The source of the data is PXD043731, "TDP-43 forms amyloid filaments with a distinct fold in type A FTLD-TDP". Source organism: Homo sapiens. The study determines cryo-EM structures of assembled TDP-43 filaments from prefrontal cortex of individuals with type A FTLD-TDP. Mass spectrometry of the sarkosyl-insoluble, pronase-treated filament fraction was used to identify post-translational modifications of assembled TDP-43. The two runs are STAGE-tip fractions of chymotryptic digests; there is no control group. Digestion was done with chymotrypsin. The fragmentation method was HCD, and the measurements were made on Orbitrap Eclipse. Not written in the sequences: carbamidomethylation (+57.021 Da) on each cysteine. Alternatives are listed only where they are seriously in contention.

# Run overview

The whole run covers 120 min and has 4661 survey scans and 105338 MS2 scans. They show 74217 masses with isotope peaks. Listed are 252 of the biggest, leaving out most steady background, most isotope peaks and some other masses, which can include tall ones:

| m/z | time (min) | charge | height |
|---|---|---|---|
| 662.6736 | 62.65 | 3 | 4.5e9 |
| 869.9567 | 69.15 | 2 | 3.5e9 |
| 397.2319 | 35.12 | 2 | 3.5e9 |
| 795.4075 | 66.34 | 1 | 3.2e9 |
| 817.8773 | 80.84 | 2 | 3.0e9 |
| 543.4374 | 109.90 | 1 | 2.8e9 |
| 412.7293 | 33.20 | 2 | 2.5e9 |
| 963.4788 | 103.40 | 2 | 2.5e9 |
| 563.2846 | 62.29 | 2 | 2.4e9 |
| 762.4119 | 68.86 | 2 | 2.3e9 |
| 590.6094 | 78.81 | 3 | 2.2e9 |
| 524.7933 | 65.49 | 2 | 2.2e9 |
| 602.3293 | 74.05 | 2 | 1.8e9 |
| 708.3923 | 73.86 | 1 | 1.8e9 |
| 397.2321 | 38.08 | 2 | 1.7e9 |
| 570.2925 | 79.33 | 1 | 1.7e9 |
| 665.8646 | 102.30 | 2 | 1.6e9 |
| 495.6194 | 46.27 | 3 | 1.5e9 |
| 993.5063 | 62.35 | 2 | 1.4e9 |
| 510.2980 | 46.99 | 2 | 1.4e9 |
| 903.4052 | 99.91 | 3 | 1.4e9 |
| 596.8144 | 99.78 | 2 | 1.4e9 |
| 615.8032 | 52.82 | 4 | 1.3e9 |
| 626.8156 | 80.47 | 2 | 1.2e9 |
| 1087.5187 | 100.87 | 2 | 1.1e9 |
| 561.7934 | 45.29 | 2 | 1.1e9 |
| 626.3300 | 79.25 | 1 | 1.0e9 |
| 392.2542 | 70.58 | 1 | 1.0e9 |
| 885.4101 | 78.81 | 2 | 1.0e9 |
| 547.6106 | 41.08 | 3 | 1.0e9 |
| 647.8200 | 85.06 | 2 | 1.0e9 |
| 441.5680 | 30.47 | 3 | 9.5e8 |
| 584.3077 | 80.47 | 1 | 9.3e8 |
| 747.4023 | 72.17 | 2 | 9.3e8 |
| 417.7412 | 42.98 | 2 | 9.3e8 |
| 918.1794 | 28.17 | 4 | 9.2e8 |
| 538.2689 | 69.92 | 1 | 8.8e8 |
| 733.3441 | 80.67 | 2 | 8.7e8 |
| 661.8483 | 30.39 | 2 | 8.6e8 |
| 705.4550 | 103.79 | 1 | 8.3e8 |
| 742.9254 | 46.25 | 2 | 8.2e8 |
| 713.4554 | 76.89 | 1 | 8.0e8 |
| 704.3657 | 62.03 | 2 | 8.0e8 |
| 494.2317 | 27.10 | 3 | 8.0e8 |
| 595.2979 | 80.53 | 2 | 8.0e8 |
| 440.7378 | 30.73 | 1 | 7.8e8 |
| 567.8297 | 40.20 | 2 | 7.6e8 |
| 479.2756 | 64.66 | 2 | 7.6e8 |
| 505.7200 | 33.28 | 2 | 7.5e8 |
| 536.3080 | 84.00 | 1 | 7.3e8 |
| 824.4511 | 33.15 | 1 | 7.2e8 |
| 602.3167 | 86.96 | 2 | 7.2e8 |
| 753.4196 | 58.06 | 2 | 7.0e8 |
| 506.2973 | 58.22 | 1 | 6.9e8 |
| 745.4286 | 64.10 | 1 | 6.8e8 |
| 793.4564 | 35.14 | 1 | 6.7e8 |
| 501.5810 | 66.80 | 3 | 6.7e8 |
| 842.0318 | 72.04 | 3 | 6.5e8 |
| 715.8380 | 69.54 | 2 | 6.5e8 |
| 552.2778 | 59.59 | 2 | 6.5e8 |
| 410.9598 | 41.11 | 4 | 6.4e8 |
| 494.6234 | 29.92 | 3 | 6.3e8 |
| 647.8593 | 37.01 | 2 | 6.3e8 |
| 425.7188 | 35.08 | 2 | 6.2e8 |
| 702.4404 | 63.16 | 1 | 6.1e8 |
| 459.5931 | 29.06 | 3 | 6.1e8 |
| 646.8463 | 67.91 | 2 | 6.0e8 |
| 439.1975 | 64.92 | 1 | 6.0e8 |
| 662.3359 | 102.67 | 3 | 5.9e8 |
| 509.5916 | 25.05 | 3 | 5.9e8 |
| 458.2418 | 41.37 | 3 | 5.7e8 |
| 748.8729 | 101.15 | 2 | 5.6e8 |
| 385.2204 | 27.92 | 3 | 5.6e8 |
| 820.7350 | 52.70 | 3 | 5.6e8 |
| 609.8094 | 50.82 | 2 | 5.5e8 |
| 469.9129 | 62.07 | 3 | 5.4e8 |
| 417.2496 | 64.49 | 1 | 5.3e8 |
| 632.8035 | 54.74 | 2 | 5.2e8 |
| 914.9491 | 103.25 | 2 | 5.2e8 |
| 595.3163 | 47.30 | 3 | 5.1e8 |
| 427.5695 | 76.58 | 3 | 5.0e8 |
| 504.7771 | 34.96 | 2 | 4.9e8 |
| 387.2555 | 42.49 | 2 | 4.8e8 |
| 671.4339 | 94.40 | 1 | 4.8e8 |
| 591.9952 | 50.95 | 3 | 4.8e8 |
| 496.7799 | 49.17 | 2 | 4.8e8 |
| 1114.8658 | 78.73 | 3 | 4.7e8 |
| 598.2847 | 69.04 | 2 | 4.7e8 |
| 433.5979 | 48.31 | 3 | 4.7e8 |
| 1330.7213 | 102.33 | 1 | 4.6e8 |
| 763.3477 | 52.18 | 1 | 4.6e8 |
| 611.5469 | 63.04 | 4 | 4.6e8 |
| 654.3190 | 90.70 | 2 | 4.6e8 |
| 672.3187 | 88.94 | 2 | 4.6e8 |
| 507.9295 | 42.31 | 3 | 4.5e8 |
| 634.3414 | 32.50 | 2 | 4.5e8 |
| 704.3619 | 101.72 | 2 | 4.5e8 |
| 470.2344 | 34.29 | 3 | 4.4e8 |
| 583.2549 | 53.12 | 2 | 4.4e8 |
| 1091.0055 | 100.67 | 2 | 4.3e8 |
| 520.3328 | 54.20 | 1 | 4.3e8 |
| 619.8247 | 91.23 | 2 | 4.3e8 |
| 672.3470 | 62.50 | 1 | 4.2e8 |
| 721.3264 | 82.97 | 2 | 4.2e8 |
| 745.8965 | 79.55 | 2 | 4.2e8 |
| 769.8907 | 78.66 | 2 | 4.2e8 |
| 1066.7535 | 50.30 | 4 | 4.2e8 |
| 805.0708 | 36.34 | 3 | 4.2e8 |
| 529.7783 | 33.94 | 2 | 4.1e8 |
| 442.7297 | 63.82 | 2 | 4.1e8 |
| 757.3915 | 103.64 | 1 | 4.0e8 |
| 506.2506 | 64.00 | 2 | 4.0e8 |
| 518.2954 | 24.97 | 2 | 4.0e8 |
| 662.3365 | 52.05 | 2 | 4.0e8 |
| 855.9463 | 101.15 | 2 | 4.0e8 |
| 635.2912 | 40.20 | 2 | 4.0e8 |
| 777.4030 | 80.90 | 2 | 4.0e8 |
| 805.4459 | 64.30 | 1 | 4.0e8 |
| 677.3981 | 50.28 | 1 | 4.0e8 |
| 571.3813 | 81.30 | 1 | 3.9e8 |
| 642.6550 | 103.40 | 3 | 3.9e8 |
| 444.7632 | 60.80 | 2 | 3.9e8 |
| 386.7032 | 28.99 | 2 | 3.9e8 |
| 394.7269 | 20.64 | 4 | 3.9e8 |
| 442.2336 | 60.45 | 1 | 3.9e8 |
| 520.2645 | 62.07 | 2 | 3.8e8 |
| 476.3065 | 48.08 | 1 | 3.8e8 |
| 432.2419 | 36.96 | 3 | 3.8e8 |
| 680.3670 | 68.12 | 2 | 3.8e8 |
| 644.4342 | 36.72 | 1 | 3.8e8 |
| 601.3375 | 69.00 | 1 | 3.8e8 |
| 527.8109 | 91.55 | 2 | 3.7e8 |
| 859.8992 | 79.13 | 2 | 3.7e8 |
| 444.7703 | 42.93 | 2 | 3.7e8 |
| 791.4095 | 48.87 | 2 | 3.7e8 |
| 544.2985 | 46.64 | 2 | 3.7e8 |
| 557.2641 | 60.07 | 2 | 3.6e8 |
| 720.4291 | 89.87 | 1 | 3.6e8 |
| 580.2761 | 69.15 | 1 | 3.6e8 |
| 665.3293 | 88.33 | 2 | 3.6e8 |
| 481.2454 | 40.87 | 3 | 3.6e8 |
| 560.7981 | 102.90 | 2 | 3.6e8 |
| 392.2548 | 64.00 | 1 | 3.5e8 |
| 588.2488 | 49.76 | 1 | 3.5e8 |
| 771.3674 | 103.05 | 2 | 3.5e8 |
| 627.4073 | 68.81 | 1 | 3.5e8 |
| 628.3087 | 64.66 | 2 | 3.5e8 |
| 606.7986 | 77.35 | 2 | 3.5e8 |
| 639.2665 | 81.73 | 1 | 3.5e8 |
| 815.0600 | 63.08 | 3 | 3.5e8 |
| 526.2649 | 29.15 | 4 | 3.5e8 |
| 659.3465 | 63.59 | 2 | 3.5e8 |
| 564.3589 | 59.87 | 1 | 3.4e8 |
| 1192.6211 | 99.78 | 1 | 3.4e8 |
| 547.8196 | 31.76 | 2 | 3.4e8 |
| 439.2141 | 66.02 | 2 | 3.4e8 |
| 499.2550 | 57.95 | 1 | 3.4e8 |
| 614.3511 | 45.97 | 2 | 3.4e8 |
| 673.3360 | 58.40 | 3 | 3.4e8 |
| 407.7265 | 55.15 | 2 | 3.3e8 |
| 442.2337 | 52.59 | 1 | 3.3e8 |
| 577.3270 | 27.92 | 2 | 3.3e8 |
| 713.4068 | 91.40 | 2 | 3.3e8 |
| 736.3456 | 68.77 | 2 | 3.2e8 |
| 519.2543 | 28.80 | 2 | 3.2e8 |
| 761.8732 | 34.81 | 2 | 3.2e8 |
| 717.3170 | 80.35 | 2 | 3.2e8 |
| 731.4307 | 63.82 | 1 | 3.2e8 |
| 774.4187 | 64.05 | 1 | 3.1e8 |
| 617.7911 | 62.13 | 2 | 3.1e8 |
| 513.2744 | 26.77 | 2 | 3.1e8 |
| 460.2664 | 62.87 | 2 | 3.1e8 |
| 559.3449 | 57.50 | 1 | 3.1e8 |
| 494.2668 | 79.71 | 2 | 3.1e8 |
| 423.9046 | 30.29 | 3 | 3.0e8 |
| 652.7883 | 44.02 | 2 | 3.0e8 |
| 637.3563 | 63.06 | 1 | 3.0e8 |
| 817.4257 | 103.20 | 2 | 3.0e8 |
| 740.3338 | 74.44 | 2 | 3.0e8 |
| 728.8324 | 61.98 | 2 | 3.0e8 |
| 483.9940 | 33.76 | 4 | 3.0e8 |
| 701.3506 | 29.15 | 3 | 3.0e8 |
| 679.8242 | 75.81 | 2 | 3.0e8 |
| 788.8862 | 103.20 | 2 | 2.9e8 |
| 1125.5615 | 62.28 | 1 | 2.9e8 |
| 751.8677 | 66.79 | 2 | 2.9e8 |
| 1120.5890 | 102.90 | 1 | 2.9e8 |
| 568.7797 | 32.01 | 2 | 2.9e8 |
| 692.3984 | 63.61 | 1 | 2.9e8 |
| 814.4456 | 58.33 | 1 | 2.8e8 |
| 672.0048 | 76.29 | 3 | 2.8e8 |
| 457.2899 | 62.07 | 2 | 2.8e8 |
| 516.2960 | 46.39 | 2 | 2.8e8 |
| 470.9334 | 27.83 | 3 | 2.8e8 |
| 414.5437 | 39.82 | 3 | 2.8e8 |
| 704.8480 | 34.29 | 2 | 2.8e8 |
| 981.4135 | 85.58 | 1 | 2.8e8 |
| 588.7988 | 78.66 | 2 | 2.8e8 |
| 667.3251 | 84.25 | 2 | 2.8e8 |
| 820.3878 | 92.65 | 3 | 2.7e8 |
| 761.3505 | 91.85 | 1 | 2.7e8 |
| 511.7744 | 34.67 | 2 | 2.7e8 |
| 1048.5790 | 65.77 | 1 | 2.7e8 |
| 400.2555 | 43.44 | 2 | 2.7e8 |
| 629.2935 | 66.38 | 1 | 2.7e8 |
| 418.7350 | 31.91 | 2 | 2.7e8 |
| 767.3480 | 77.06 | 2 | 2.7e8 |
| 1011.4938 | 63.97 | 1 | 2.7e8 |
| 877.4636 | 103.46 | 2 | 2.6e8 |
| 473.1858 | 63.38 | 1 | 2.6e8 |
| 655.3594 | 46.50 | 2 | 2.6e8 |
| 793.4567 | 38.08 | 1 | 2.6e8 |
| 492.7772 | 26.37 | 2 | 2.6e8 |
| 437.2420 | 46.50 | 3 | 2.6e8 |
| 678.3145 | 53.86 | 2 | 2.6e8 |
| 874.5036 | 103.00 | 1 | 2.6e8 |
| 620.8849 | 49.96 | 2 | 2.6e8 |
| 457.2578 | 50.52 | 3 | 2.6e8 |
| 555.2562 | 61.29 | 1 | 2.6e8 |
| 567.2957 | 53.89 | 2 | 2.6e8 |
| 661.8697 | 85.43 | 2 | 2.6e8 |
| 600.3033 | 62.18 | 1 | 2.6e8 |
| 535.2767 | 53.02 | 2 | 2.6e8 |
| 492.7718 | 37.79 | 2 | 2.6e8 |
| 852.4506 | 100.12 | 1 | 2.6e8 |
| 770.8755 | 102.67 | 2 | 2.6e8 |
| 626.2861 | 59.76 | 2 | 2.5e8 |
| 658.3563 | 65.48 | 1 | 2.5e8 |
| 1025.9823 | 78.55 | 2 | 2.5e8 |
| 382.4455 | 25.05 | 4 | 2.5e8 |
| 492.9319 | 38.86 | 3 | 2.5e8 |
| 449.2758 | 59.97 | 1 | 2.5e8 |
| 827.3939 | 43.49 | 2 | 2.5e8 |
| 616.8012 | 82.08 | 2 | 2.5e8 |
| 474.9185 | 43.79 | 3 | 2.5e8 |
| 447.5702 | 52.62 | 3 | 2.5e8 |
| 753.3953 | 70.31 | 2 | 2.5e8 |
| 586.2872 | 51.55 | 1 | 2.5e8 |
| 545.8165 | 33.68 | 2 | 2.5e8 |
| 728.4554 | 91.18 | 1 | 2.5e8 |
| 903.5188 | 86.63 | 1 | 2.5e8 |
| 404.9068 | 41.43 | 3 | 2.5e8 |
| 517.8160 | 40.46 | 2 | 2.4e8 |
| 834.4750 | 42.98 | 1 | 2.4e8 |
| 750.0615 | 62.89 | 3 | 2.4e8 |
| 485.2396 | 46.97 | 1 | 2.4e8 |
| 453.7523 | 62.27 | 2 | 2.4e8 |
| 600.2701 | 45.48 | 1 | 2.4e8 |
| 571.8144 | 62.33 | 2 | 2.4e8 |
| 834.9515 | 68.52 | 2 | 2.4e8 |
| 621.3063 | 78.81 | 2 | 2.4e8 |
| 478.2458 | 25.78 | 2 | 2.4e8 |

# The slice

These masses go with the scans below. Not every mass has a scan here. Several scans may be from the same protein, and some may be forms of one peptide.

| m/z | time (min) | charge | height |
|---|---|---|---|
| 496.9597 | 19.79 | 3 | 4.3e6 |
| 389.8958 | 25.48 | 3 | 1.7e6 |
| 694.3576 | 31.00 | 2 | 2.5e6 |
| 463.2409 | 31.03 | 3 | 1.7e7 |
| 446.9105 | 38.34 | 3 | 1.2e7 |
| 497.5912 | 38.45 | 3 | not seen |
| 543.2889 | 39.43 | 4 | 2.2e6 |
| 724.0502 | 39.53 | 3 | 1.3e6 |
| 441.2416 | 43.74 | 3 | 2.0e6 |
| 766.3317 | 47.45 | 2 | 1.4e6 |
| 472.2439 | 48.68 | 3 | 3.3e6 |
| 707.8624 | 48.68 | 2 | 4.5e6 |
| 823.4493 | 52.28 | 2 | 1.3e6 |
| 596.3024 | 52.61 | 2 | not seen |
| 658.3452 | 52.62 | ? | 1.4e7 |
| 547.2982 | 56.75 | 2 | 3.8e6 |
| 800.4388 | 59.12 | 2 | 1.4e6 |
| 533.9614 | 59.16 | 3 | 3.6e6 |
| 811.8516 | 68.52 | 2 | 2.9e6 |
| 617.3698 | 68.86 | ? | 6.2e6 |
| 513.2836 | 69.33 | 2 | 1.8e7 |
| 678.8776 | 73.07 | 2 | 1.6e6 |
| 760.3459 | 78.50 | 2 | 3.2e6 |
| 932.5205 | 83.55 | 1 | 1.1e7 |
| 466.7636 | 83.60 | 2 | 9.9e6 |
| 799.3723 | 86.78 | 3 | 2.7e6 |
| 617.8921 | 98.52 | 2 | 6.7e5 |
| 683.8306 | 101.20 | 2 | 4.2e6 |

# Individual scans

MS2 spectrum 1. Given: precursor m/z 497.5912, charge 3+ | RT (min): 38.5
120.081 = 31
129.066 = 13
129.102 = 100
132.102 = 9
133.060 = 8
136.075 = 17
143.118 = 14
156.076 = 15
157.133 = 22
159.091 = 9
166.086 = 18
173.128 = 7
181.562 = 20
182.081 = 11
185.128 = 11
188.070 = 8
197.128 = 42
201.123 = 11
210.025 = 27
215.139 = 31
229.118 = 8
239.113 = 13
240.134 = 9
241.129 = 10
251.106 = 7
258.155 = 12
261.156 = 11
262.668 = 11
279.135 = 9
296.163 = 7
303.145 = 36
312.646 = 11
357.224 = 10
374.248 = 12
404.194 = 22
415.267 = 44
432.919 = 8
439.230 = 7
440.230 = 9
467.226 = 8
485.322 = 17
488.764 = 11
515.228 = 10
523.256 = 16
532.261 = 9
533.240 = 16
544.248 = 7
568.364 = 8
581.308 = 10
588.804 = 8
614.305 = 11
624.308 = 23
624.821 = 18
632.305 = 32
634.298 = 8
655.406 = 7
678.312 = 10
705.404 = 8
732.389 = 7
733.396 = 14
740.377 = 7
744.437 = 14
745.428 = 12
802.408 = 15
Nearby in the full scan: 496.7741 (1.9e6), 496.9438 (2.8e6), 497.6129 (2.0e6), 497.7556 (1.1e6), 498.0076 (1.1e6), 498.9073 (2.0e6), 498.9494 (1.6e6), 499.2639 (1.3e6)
Fragment ions:
y1 +L 132.10
y5 678.31
y8^2+ +EQK 532.26
y9^2+ +L 588.80
y10^2+ +A 624.31
y8-18^2+ 523.26
b3-18 296.16
a2 215.14
Top candidate: EIALEQKKEECL as its M+1 isotope
Confidence: 75%

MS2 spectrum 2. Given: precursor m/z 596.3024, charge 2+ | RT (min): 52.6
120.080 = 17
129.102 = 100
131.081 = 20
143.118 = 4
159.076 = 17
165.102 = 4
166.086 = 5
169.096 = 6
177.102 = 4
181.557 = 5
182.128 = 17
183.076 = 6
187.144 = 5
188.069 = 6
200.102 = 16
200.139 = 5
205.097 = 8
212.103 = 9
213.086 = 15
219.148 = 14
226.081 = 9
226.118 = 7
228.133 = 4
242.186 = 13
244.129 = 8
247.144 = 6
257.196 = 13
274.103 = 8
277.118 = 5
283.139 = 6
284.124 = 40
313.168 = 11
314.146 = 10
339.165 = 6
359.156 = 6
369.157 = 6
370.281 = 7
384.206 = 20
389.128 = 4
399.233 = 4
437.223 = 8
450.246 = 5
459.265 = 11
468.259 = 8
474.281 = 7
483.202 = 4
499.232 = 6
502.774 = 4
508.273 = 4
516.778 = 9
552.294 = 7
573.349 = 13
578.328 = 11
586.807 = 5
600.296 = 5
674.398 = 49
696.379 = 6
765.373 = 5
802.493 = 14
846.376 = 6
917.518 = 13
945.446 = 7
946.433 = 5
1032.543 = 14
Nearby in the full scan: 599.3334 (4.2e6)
Fragment ions:
y1 +F 166.09
y6 765.37
b2 +AQ 200.10
b3 +N 314.15
y2-17 277.12
b2-17 183.08
imm F 120.08
Top candidate: AQNLIDDKQF
Confidence: 90%

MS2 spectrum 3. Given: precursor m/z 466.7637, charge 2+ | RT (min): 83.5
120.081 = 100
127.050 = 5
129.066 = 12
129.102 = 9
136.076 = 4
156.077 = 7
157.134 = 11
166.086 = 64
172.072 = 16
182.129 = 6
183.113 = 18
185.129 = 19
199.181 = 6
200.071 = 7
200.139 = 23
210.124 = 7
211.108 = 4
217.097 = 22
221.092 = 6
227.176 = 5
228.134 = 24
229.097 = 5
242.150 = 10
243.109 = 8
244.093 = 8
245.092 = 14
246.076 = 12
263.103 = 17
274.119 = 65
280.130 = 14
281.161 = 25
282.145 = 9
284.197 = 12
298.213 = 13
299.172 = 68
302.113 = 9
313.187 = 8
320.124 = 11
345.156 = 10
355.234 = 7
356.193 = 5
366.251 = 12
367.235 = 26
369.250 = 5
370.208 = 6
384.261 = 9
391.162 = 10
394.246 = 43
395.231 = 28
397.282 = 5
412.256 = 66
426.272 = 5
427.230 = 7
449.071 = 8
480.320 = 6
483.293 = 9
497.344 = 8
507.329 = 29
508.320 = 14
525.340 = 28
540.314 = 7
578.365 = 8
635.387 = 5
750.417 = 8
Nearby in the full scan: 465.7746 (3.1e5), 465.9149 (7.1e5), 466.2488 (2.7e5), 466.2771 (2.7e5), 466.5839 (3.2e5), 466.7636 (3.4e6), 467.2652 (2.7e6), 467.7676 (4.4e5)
Fragment ions:
y1 +F 166.09
y2 +N 280.13
b2 +QV 228.13
b3 +A 299.17
b4 +I 412.26
b5 +I 525.34
y2-17 263.10
y3-17 320.12
y4-17 391.16
b2-18 210.12
b2-17 211.11
b3-18 281.16
b3-17 282.15
b4-18 394.25
b4-17 395.23
b5-18 507.33
b6-18 578.37
b7-18 635.39
b8-17 750.42
a2 200.14
a4 384.26
a5 497.34
internal AG 129.07
internal AI-28 157.13
internal GN 172.07
internal AI 185.13
internal II-28 199.18
internal II 227.18
internal IAG 242.15
internal AGN 243.11
internal VAI 284.20
internal AII 298.21
internal IIAG 355.23
internal IAGN 356.19
internal AIIA 369.25
internal VAII 397.28
imm F 120.08
Top candidate: QVAIIAGNF
Confidence: 99%

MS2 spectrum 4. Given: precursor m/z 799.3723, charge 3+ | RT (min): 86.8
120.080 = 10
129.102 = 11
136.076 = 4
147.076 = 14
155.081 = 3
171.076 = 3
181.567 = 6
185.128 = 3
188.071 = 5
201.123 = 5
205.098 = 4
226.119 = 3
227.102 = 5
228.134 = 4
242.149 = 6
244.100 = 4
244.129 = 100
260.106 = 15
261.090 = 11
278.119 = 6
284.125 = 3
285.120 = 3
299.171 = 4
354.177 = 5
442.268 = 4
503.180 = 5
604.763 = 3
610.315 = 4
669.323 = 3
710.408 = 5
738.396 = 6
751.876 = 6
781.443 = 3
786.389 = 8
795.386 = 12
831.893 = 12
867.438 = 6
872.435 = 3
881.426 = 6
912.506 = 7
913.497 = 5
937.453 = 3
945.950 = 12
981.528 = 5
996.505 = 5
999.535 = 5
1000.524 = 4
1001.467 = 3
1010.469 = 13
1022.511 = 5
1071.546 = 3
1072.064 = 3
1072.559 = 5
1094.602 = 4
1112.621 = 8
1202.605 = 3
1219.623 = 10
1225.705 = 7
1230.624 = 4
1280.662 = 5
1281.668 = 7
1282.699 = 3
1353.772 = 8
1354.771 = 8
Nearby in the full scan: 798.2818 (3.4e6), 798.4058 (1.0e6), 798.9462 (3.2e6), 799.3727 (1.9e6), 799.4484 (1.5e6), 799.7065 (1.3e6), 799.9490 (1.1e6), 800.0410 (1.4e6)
Fragment ions:
y2 +QM 278.12
b10 1072.56
b11 +F 1219.62
b11^2+ 610.32
b14^2+ +PAD 751.88
b15^2+ +C 831.89
b16^2+ +V 881.43
b17^2+ +E 945.95
b18^2+ +E 1010.47
y2-18 260.11
y2-17 261.09
b11-17 1202.61
b18-18^2+ 1001.47
internal PAD 284.13
imm F 120.08
Top candidate: EGTVKGRTGWFPADCVEEVQM
Confidence: 90%

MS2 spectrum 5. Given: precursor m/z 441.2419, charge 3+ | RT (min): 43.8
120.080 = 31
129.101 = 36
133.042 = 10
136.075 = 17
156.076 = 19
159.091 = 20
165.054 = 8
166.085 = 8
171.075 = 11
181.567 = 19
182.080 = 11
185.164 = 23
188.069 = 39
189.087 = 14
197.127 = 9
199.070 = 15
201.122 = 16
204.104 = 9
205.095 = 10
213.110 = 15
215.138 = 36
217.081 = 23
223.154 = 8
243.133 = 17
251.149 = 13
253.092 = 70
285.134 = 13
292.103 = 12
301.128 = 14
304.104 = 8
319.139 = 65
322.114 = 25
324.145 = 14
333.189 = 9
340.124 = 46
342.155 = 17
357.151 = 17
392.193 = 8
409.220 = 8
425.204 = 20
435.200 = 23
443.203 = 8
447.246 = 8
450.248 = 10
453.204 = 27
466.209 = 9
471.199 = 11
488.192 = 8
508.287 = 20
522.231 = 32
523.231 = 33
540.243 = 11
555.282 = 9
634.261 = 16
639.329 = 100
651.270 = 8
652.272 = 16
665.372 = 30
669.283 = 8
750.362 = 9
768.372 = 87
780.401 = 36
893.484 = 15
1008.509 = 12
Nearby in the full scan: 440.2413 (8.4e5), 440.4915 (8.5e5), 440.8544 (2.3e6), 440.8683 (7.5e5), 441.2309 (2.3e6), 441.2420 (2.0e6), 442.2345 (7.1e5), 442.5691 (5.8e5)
Fragment ions:
y1 +F 166.09
y3 +QR 450.25
y5 +SK 665.37
y5^2+ 333.19
y6 +D 780.40
y7 +I 893.48
y7^2+ 447.25
y8 +D 1008.51
y9^2+ +T 555.28
b6-18 639.33
a2 185.16
imm F 120.08
Top candidate: VLTDIDSKQRF
Confidence: 99%

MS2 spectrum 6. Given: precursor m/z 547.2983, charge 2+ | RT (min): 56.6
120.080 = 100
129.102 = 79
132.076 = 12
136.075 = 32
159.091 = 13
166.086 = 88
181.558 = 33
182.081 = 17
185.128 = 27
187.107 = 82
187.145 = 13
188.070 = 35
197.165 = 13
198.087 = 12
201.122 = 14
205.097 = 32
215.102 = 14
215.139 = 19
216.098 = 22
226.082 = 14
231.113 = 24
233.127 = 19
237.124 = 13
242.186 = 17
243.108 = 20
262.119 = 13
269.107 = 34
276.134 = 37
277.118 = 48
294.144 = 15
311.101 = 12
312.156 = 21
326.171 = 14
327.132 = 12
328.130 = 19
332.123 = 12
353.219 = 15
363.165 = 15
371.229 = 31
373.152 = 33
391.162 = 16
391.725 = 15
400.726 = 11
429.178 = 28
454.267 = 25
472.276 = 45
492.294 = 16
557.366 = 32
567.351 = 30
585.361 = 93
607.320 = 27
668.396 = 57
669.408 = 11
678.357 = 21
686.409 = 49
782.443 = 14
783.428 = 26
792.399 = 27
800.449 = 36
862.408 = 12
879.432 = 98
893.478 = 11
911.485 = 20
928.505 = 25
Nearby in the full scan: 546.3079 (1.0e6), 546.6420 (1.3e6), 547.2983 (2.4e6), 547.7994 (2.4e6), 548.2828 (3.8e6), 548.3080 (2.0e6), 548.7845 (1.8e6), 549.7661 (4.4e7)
Fragment ions:
y1 +F 166.09
y2 +Q 294.14
b2 +KL 242.19
b3 +E 371.23
b4 +T 472.28
b5 +L 585.36
b6 +T 686.41
b7 +N 800.45
b7^2+ 400.73
b8 +Q 928.51
y2-18 276.13
y2-17 277.12
y3-17 391.16
b3-18 353.22
b4-18 454.27
b5-18 567.35
b6-18 668.40
b7-18 782.44
b7-17 783.43
b7-18^2+ 391.73
b8-17 911.49
a5 557.37
internal TL-28 187.15
internal TN-18 198.09
internal TL 215.14
internal TN 216.10
internal NQ 243.11
imm F 120.08
Top candidate: KLETLTNQF
Confidence: 99%

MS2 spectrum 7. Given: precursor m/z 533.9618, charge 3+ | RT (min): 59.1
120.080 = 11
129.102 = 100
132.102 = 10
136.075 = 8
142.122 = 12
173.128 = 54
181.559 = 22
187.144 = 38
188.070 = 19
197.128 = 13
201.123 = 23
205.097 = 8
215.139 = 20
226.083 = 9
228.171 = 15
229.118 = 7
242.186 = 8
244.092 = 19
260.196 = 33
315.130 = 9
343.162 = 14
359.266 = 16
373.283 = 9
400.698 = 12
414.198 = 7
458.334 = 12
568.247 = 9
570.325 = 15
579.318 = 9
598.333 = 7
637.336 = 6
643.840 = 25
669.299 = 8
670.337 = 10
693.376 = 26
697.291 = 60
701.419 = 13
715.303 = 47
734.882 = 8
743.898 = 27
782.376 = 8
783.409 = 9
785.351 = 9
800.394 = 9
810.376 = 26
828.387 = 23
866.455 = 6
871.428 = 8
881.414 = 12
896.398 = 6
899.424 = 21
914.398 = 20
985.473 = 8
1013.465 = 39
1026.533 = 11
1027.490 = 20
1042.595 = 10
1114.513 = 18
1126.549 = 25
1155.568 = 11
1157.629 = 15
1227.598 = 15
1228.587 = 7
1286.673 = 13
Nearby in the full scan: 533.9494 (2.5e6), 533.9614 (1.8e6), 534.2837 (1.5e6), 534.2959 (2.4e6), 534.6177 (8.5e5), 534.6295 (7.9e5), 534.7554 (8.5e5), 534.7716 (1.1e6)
Fragment ions:
y1 +L 132.10
y2 +K 260.20
y3 +I 373.28
y3^2+ 187.14
y9 1042.60
y10 +D 1157.63
y10^2+ 579.32
y11 +E 1286.67
y11^2+ 643.84
y12^2+ +V 693.38
y13^2+ +T 743.90
b2 +IT 215.14
b8 871.43
b11 +RAE 1227.60
b13^2+ +IK 734.88
y2-18 242.19
b2-18 197.13
internal DAQ 315.13
Top candidate: ITVEDAQNRAEIKL
Confidence: 99%

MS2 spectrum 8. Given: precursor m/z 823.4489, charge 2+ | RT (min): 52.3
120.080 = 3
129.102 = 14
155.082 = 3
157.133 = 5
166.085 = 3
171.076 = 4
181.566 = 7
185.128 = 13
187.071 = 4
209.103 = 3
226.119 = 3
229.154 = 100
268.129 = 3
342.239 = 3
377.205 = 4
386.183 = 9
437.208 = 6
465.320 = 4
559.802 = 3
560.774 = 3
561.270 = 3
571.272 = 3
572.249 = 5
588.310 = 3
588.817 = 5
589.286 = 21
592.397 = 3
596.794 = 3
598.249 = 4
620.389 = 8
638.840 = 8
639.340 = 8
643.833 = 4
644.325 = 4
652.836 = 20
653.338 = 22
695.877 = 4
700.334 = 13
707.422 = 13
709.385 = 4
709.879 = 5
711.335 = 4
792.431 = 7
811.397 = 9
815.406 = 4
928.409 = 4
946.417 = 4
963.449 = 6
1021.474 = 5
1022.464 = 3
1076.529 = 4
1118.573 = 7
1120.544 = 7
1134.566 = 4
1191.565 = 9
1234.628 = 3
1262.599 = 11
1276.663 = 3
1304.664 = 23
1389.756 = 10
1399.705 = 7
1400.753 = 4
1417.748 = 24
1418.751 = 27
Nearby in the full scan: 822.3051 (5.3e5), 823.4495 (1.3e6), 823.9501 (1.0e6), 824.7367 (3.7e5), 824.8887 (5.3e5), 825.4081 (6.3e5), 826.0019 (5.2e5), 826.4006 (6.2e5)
Fragment ions:
y2 +PL 229.15
y3 +I 342.24
b2 +IA 185.13
b6 620.39
b7 +S 707.42
b11^2+ 559.80
b12^2+ +G 588.31
b13 +E 1304.66
b13^2+ 652.84
b14 +I 1417.75
b14^2+ 709.39
y6-18 639.34
b5-18 465.32
b13-18^2+ 643.83
b13-17^2+ 644.33
a2 157.13
a6 592.40
a13 1276.66
a14 1389.76
internal GE 187.07
internal AH 209.10
internal PQ 226.12
internal PQGEGE 598.25
b13^2+ M+1 653.34
b14 M+1 1418.75
Top candidate: IAVKAHSPQGEGEIPL
Confidence: 99%

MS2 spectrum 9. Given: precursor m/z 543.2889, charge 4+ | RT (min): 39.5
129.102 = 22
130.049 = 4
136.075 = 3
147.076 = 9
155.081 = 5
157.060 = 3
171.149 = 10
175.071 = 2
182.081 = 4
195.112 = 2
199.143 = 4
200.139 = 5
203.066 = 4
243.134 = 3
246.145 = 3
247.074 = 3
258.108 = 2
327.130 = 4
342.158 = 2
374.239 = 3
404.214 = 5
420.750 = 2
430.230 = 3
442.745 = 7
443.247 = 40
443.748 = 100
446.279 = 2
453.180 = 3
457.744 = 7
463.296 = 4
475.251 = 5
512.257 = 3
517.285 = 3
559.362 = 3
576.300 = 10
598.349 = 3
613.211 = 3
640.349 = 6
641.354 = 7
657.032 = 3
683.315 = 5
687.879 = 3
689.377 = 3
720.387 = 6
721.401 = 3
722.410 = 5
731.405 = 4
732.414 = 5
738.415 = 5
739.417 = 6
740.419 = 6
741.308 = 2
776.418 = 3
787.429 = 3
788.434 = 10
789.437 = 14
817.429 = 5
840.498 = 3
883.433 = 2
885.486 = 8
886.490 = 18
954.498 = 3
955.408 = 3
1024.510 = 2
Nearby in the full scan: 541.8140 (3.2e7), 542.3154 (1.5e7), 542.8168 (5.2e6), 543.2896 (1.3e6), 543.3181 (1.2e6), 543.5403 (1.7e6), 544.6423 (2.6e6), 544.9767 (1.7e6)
Fragment ions:
y1 +Q 147.08
y3 +KE 404.21
y4 +A 475.25
y5 +T 576.30
y6 +L 689.38
y7 +S 776.42
y9^2+ +KE 517.29
y12^2+ +EVL 687.88
b2 +SD 203.07
b6 683.32
b6^2+ 342.16
b9 +IEV 1024.51
y1-17 130.05
y2-18 258.11
a2 175.07
Top candidate: SDSKQHIEVLKESLTAKEQ
Confidence: 90%

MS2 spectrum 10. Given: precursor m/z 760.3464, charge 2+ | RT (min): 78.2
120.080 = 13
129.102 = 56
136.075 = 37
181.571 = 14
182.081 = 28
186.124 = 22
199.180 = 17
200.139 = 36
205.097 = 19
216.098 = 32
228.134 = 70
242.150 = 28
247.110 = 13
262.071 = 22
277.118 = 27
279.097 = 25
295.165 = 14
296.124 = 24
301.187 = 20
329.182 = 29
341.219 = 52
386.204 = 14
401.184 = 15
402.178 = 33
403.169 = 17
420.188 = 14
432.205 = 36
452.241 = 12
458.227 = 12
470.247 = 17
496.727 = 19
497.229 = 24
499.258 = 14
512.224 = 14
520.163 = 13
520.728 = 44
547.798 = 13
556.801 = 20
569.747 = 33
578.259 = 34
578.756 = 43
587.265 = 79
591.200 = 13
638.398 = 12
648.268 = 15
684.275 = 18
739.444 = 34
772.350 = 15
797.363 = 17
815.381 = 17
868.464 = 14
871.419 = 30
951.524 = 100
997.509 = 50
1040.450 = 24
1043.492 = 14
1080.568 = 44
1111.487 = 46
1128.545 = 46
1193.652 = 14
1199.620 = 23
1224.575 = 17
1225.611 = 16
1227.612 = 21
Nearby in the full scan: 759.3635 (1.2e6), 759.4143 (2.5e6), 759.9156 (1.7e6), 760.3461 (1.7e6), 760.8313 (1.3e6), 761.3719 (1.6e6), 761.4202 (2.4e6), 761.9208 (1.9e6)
Fragment ions:
y1 +Y 182.08
y2 +N 296.12
b6 684.28
b7 +L 797.36
b9 +QD 1040.45
b9^2+ 520.73
b10 +A 1111.49
b11 +L 1224.58
y2-17 279.10
y9-17 1043.49
imm Y 136.08
Top candidate: CALN(deam)HSLQDALNY
Confidence: 90%

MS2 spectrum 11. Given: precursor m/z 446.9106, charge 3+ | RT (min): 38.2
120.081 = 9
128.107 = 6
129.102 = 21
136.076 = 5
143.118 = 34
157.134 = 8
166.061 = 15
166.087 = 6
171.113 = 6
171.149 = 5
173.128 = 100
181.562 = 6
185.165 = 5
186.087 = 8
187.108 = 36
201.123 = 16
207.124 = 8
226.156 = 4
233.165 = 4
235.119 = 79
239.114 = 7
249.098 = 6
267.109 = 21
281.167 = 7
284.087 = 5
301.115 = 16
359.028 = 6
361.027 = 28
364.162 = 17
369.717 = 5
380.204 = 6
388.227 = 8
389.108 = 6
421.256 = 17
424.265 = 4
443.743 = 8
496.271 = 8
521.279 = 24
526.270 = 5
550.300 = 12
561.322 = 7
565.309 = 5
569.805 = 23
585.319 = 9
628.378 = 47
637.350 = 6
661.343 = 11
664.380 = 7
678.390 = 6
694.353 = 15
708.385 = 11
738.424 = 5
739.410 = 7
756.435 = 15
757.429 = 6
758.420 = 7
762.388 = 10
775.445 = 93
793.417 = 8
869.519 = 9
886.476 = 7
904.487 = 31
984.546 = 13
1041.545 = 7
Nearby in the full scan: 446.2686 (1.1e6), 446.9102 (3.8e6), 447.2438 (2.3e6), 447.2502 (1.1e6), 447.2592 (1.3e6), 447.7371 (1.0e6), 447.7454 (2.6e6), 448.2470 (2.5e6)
Fragment ions:
y1 +F 166.09
y3 +VR 421.26
y4 +E 550.30
y5 +K 678.39
y6 +P 775.45
y6^2+ 388.23
y7 +E 904.49
y8 +H 1041.55
y8^2+ 521.28
y9^2+ +P 569.81
y9^3+ 380.20
b2 +SI 201.12
y6-18 757.43
y6-17 758.42
y7-18 886.48
y7-18^2+ 443.74
a2 173.13
internal PH-28 207.12
internal PK 226.16
internal PH 235.12
internal HE-28 239.11
internal HE-18 249.10
internal HE 267.11
internal PHE 364.16
imm F 120.08
Top candidate: SIPHEPKEVRF
Confidence: 99%

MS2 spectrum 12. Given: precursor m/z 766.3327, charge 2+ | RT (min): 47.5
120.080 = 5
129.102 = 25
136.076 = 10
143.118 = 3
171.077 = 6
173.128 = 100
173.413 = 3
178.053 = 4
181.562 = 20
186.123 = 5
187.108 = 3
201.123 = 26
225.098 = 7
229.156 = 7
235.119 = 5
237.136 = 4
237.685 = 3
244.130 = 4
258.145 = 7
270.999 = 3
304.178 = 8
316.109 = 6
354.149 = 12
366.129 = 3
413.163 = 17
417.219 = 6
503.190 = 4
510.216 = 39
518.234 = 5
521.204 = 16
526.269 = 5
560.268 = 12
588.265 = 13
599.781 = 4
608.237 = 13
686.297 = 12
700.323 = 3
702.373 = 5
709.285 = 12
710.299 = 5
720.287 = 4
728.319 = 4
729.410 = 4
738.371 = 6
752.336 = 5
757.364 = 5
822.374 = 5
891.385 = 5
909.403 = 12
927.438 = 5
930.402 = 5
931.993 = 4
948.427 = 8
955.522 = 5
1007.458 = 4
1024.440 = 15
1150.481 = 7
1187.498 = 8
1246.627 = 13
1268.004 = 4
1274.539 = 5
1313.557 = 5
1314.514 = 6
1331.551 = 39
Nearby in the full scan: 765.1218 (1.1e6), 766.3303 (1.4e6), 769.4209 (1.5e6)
Fragment ions:
y4 521.20
y5 +S 608.24
y6 +T 709.29
y7 +L 822.37
y8 +S 909.40
y9 +D 1024.44
y10 +Y 1187.50
y11 +S 1274.54
y12 +G 1331.55
b2 +TV 201.12
b3 +G 258.15
b7 710.30
y3-18 366.13
y4-18 503.19
y8-18 891.39
y12-18 1313.56
a2 173.13
internal SH 225.10
internal VGS 244.13
imm Y 136.08
Top candidate: TVGSYDSLTSHSDY
Confidence: 99%

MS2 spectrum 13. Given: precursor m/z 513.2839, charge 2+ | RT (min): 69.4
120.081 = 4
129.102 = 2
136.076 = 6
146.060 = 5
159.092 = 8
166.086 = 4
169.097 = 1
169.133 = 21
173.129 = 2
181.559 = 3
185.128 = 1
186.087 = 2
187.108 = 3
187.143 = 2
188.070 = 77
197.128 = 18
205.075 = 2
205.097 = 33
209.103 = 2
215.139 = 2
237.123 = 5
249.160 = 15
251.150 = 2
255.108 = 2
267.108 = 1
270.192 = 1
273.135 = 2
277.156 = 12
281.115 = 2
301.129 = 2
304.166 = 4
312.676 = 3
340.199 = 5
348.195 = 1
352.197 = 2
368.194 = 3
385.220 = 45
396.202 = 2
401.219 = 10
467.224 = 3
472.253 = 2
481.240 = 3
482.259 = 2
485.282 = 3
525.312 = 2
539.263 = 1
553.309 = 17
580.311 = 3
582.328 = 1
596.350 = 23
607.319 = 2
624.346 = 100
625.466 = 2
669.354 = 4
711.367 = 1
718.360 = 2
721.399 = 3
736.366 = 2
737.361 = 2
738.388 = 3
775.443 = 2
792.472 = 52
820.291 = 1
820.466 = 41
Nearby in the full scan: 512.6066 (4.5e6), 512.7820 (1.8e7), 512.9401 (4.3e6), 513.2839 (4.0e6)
Fragment ions:
y1 +W 205.10
y2 +V 304.17
y3 +P 401.22
y4 +A 472.25
b2 +RL 270.19
b3 +D 385.22
b5 +PA 553.31
b5^2+ 277.16
b6 +A 624.35
b6^2+ 312.68
b7 +P 721.40
b8 +V 820.47
y7-18 737.36
b3-17 368.19
b6-17 607.32
b7-18^2+ 352.20
a5 525.31
a6 596.35
a8 792.47
internal PA 169.10
internal PV-28 169.13
internal PV 197.13
imm W 159.09
Top candidate: RLDPAAPVW as its M+1 isotope
Confidence: 99%

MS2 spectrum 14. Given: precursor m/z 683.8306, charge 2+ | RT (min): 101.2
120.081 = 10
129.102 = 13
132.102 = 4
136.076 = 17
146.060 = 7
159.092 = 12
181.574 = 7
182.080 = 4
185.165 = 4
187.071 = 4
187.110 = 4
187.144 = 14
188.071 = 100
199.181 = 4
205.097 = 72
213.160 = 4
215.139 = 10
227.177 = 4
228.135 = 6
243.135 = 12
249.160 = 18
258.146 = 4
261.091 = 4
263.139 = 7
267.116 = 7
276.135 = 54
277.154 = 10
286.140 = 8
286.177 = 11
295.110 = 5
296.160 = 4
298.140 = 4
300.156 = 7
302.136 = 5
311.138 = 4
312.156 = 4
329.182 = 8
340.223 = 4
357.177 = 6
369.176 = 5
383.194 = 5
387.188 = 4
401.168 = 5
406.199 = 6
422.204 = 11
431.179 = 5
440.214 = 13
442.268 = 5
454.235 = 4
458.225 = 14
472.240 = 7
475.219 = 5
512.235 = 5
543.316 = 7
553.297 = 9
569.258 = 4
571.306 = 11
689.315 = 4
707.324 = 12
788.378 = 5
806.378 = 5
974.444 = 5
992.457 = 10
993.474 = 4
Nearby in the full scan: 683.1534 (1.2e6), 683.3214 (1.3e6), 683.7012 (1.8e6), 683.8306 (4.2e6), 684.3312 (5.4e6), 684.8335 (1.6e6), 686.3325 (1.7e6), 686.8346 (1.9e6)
Fragment ions:
y1 +W 205.10
y2 +A 276.14
b2 +YL 277.15
b3 +E 406.20
b6 +SVD 707.32
b9 +VEG 992.46
b4-18 475.22
b6-18 689.32
b7-18 788.38
b9-18 974.44
a2 249.16
internal GVA 228.14
internal VEG 286.14
internal SVD 302.14
internal EGVA 357.18
internal DVEG 401.17
internal ESVD 431.18
imm Y 136.08
imm W 159.09
Top candidate: YLESVDVEGVAW
Confidence: 99%

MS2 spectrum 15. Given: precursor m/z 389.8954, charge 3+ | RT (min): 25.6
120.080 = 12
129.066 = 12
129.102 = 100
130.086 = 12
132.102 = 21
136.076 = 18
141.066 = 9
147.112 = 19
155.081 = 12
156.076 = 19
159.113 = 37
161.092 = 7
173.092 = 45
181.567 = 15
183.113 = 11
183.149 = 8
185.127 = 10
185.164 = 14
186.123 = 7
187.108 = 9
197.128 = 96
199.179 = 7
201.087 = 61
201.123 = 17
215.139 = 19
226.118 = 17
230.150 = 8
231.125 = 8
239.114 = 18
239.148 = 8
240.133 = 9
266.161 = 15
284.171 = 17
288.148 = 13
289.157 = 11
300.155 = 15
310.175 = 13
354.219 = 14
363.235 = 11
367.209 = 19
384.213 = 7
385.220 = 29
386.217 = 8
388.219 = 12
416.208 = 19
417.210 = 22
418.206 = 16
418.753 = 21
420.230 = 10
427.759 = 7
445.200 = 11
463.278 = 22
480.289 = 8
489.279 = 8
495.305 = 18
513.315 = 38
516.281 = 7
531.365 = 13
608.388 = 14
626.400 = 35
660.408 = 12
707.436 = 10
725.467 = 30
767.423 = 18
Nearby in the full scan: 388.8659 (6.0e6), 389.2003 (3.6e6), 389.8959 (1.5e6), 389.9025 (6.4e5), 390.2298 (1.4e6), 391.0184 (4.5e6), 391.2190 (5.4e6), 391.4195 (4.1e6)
Fragment ions:
y1 +K 147.11
y2 +H 284.17
y3 +T 385.22
y4 +K 513.32
y5 +I 626.40
y6 +V 725.47
y6^2+ 363.24
y7^2+ +E 427.76
y8^2+ +A 463.28
y1-18 129.10
y1-17 130.09
y2-18 266.16
y3-18 367.21
y4-18 495.31
y5-18 608.39
y7-18^2+ 418.75
a2 215.14
internal AEV 300.16
Top candidate: ELAEVIKTHK
Confidence: 99%

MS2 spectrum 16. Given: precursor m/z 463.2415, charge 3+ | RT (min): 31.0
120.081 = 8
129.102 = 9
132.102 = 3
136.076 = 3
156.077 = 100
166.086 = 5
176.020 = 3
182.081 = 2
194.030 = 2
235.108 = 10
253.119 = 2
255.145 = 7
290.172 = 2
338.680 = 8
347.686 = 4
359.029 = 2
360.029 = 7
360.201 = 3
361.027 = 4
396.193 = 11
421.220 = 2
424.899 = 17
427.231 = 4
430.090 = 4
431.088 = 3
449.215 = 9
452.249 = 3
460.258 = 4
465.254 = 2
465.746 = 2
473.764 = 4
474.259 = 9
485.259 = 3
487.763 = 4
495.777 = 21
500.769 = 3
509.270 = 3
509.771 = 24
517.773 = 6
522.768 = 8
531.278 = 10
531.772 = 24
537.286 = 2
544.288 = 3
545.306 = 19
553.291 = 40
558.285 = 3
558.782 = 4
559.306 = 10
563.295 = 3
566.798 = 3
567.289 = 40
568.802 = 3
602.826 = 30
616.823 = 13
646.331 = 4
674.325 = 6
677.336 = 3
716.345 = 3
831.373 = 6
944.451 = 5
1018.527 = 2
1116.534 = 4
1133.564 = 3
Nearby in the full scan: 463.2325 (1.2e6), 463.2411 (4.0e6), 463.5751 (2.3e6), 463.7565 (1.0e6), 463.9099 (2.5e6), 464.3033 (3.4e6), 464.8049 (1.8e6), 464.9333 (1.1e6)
Fragment ions:
y1 +H 156.08
y2 +V 255.15
y4 +TA 427.23
y9^2+ 485.26
y11^3+ +FR 424.90
b5^2+ 338.68
b6^2+ +D 396.19
b9^2+ +GLT 531.77
b10 +A 1133.56
b10^2+ 567.29
b11^2+ +V 616.82
b7-17 831.37
b8-17 944.45
b9-18^2+ 522.77
b10-17 1116.53
b10-18^2+ 558.29
a2 235.11
imm F 120.08
b10-18^2+ M+1 558.78
Top candidate: DFRTRDGLTAVH
Confidence: 99%

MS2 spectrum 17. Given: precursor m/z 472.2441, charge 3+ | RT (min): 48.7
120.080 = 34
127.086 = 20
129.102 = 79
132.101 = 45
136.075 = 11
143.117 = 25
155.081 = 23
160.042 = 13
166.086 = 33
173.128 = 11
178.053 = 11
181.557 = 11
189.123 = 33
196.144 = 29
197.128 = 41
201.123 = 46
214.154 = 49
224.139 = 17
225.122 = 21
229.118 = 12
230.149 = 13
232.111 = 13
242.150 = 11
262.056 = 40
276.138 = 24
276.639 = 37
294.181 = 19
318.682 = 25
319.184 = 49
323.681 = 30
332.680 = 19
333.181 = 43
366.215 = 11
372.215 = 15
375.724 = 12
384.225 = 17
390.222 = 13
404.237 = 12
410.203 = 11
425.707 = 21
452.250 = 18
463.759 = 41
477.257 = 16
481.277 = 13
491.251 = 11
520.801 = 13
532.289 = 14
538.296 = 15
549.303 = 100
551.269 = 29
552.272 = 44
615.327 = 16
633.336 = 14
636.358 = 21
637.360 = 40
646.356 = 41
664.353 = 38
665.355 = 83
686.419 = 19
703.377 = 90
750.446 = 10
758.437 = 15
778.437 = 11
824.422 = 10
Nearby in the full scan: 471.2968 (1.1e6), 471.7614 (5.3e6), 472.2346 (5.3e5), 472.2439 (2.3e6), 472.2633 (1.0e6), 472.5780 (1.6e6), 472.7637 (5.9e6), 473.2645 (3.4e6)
Fragment ions:
y1 +L 132.10
y2 +G 189.12
b2 +DL 229.12
b9^2+ 491.25
b8-18^2+ 425.71
a2 201.12
Top candidate: DLKEHASSLASSGL
Confidence: 90%
Looks chimeric with: QLGPPGTKF [z=2] - y1 166.09, b2 242.15, y2 294.18, y4 452.25, y5 549.30, y6 646.36, y7 703.38

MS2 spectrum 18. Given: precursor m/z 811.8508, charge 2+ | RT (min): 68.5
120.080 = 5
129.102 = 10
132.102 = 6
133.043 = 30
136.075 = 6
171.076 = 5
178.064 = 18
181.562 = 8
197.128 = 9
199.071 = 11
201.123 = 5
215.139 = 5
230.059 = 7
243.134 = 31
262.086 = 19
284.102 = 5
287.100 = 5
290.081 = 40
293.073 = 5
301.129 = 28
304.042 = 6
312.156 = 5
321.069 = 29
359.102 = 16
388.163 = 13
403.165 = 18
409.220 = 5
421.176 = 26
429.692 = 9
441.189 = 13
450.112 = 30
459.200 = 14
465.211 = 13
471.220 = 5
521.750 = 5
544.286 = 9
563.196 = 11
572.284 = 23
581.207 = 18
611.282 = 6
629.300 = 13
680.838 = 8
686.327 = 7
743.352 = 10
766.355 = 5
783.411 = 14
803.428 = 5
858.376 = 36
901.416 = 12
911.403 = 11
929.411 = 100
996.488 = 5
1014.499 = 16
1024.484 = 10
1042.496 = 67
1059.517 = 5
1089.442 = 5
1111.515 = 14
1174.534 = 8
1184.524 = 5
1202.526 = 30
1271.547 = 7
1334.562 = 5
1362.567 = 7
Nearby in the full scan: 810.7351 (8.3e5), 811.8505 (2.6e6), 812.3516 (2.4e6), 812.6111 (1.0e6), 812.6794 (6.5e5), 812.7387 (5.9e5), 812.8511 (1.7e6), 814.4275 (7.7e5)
Fragment ions:
y1 +L 132.10
y3 +CE 421.18
y4 +C 581.21
b2 +YH 301.13
b3 +S 388.16
b4 +A 459.20
b5 +L 572.28
b6 +G 629.30
b7 +G 686.33
b8 +G 743.35
b9 +D 858.38
b9^2+ 429.69
b10 +A 929.41
b10^2+ 465.21
b11 +L 1042.50
b11^2+ 521.75
b12 +C 1202.53
b13 +C 1362.57
y2-18 243.13
y3-18 403.17
y4-18 563.20
b4-18 441.19
b10-18 911.40
b11-18 1024.48
b12-18 1184.52
a5 544.29
a10 901.42
a11 1014.50
a12 1174.53
a13 1334.56
internal CE-28 262.09
internal GGGD 287.10
internal CE 290.08
internal CC-28 293.07
internal CC 321.07
internal HSAL 409.22
internal CCE 450.11
imm C(cam) 133.04
imm Y 136.08
Top candidate: YHSALGGGDALCCEL
Confidence: 99%

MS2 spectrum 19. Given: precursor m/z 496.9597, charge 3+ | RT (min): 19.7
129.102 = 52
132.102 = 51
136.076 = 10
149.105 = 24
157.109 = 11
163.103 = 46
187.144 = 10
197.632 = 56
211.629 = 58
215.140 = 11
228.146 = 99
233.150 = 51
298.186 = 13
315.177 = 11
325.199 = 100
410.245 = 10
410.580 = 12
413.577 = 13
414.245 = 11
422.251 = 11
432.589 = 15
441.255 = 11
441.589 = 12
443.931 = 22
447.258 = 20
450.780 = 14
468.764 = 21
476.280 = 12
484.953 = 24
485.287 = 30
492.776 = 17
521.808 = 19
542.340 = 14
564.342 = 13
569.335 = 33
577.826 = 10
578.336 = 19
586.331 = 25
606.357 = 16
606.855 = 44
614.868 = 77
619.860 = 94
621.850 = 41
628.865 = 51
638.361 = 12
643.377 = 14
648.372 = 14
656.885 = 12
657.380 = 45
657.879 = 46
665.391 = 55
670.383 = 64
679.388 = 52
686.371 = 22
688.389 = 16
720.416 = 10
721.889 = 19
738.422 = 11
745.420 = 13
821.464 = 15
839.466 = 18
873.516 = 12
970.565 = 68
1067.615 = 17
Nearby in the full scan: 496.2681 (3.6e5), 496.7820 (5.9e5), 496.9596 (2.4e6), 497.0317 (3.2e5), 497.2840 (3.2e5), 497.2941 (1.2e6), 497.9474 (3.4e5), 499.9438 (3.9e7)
Fragment ions:
y1 +L 132.10
y2 +T 233.15
y7 745.42
y8 +K 873.52
y9 +P 970.57
y10 +P 1067.62
b2 +RA 228.15
b3 +P 325.20
b3^2+ 163.10
b4 +P 422.25
b4^2+ 211.63
b8^2+ 450.78
b11^2+ +APS 578.34
b12^2+ +T 628.87
b13^2+ +T 679.39
y2-18 215.14
y13-18^2+ 657.88
b11-18^2+ 569.34
b12-18^2+ 619.86
b13-18^2+ 670.38
Top candidate: RAPPPPKRAPSTTL
Confidence: 99%

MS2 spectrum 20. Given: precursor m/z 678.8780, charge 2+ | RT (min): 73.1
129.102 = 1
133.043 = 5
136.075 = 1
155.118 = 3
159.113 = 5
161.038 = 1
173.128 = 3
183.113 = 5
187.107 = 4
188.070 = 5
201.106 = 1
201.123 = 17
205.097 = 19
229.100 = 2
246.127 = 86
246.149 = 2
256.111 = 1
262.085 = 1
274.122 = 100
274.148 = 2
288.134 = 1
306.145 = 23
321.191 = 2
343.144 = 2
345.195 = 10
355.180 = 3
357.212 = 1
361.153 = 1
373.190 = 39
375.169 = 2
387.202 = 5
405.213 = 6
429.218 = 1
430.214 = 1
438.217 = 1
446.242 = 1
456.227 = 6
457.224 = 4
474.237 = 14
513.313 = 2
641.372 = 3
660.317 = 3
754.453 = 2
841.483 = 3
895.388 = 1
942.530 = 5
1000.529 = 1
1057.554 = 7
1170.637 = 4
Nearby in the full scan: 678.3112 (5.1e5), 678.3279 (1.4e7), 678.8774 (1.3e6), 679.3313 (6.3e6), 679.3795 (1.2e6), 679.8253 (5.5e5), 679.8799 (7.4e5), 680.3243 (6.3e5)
Fragment ions:
y4 357.21
y5 +R 513.31
y6 +Q 641.37
y6^2+ 321.19
y7 +L 754.45
y8 +S 841.48
y9 +T 942.53
y10 +D 1057.55
y11 +L 1170.64
b2 +SV 187.11
b9 1000.53
a2 159.11
Top candidate: SVLDTSLQRPAGL
Confidence: 90%

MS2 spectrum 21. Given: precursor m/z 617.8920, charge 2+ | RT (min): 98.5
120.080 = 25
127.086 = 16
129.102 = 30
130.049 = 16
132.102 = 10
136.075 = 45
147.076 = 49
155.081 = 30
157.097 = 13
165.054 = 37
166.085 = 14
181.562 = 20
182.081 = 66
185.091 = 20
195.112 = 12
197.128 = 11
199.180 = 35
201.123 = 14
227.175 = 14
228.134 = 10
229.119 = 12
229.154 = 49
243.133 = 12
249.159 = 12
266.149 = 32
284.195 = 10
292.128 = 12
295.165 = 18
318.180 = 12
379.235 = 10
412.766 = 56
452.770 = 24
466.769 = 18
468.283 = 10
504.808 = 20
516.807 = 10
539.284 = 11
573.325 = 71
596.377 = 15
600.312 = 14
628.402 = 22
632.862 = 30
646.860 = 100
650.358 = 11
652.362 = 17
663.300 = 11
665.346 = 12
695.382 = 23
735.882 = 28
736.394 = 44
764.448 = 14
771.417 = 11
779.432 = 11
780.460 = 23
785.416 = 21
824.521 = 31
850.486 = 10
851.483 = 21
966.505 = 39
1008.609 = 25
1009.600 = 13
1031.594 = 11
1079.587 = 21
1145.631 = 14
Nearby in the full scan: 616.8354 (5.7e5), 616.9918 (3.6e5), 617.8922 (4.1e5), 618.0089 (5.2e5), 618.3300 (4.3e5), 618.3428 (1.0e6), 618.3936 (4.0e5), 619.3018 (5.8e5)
Fragment ions:
y1 +L 132.10
y2 +P 229.15
y6 628.40
y8 +PV 824.52
y8^2+ 412.77
y10 +PS 1008.61
y10^2+ 504.81
b2 +LL 227.18
a2 199.18
Top candidate: LLPSPVSALKPL
Confidence: 90%

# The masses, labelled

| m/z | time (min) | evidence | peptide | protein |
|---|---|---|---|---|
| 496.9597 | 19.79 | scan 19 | RAPPPPKRAPSTTL | SHANK3 |
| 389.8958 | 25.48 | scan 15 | ELAEVIKTHK | SHANK3 |
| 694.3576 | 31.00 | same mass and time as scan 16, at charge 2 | DFRTRDGLTAVH | SHANK3 |
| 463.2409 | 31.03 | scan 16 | DFRTRDGLTAVH | SHANK3 |
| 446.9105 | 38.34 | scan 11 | SIPHEPKEVRF | SHANK3 |
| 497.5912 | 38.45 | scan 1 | EIALEQKKEECL as its M+1 isotope (uncertain) | ERC1, if the peptide is right |
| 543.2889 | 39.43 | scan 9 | SDSKQHIEVLKESLTAKEQ | ERC1 |
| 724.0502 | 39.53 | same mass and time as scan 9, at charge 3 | SDSKQHIEVLKESLTAKEQ | ERC1 |
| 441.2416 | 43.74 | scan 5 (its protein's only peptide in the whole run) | VLTDIDSKQRF | DENND1A (rests on one peptide) |
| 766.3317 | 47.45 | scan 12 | TVGSYDSLTSHSDY | SHANK3 |
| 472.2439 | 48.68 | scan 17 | DLKEHASSLASSGL | ERC1 |
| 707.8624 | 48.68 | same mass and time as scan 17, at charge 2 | DLKEHASSLASSGL | ERC1 |
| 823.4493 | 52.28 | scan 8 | IAVKAHSPQGEGEIPL | SHANK3 |
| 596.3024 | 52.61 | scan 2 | AQNLIDDKQF | SHANK3 |
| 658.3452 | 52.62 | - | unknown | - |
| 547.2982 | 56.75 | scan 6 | KLETLTNQF | ERC1 |
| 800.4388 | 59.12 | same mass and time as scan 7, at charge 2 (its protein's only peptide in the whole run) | ITVEDAQNRAEIKL | QKI (rests on one peptide) |
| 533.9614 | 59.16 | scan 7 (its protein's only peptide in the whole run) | ITVEDAQNRAEIKL | QKI (rests on one peptide) |
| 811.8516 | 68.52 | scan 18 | YHSALGGGDALCCEL | SHANK3 |
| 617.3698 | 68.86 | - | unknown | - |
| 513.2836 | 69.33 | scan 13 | RLDPAAPVW as its M+1 isotope | SHANK3 |
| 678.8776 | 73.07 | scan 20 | SVLDTSLQRPAGL | SHANK3 |
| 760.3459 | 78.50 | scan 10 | CALN(deam)HSLQDALNY | SHANK3 |
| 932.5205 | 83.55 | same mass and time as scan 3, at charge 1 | QVAIIAGNF | SHANK3 (or a close relative) |
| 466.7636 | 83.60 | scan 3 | QVAIIAGNF | SHANK3 (or a close relative) |
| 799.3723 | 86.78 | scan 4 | EGTVKGRTGWFPADCVEEVQM | SHANK3 |
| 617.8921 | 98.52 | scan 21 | LLPSPVSALKPL | SHANK3 |
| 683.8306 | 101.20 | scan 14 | YLESVDVEGVAW | SHANK3 |

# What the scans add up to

- Scans 2, 3, 4, 8, 10, 11, 12, 13, 14, 15, 16, 18, 19, 20 and 21: 15 peptides of SH3 and multiple ankyrin repeat domains protein 3 (SHANK3, Q9BYB0). These scans cover residues 100-108, 116-128, 173-182, 252-263, 296-310, 396-414, 552-567, 585-605, 627-640, 684-695, 751-764, 1144-1155, 1272-1284 and 1690-1700 of its 1806 residues. 1 of the peptides could also come from a close relative.
- Scans 6, 9 and 17: 3 peptides of ELKS/Rab6-interacting/CAST family member 1 (ERC1, Q8IUD2). These scans cover residues 488-515 and 677-690 of its 1116 residues. Scan 1 may belong here too.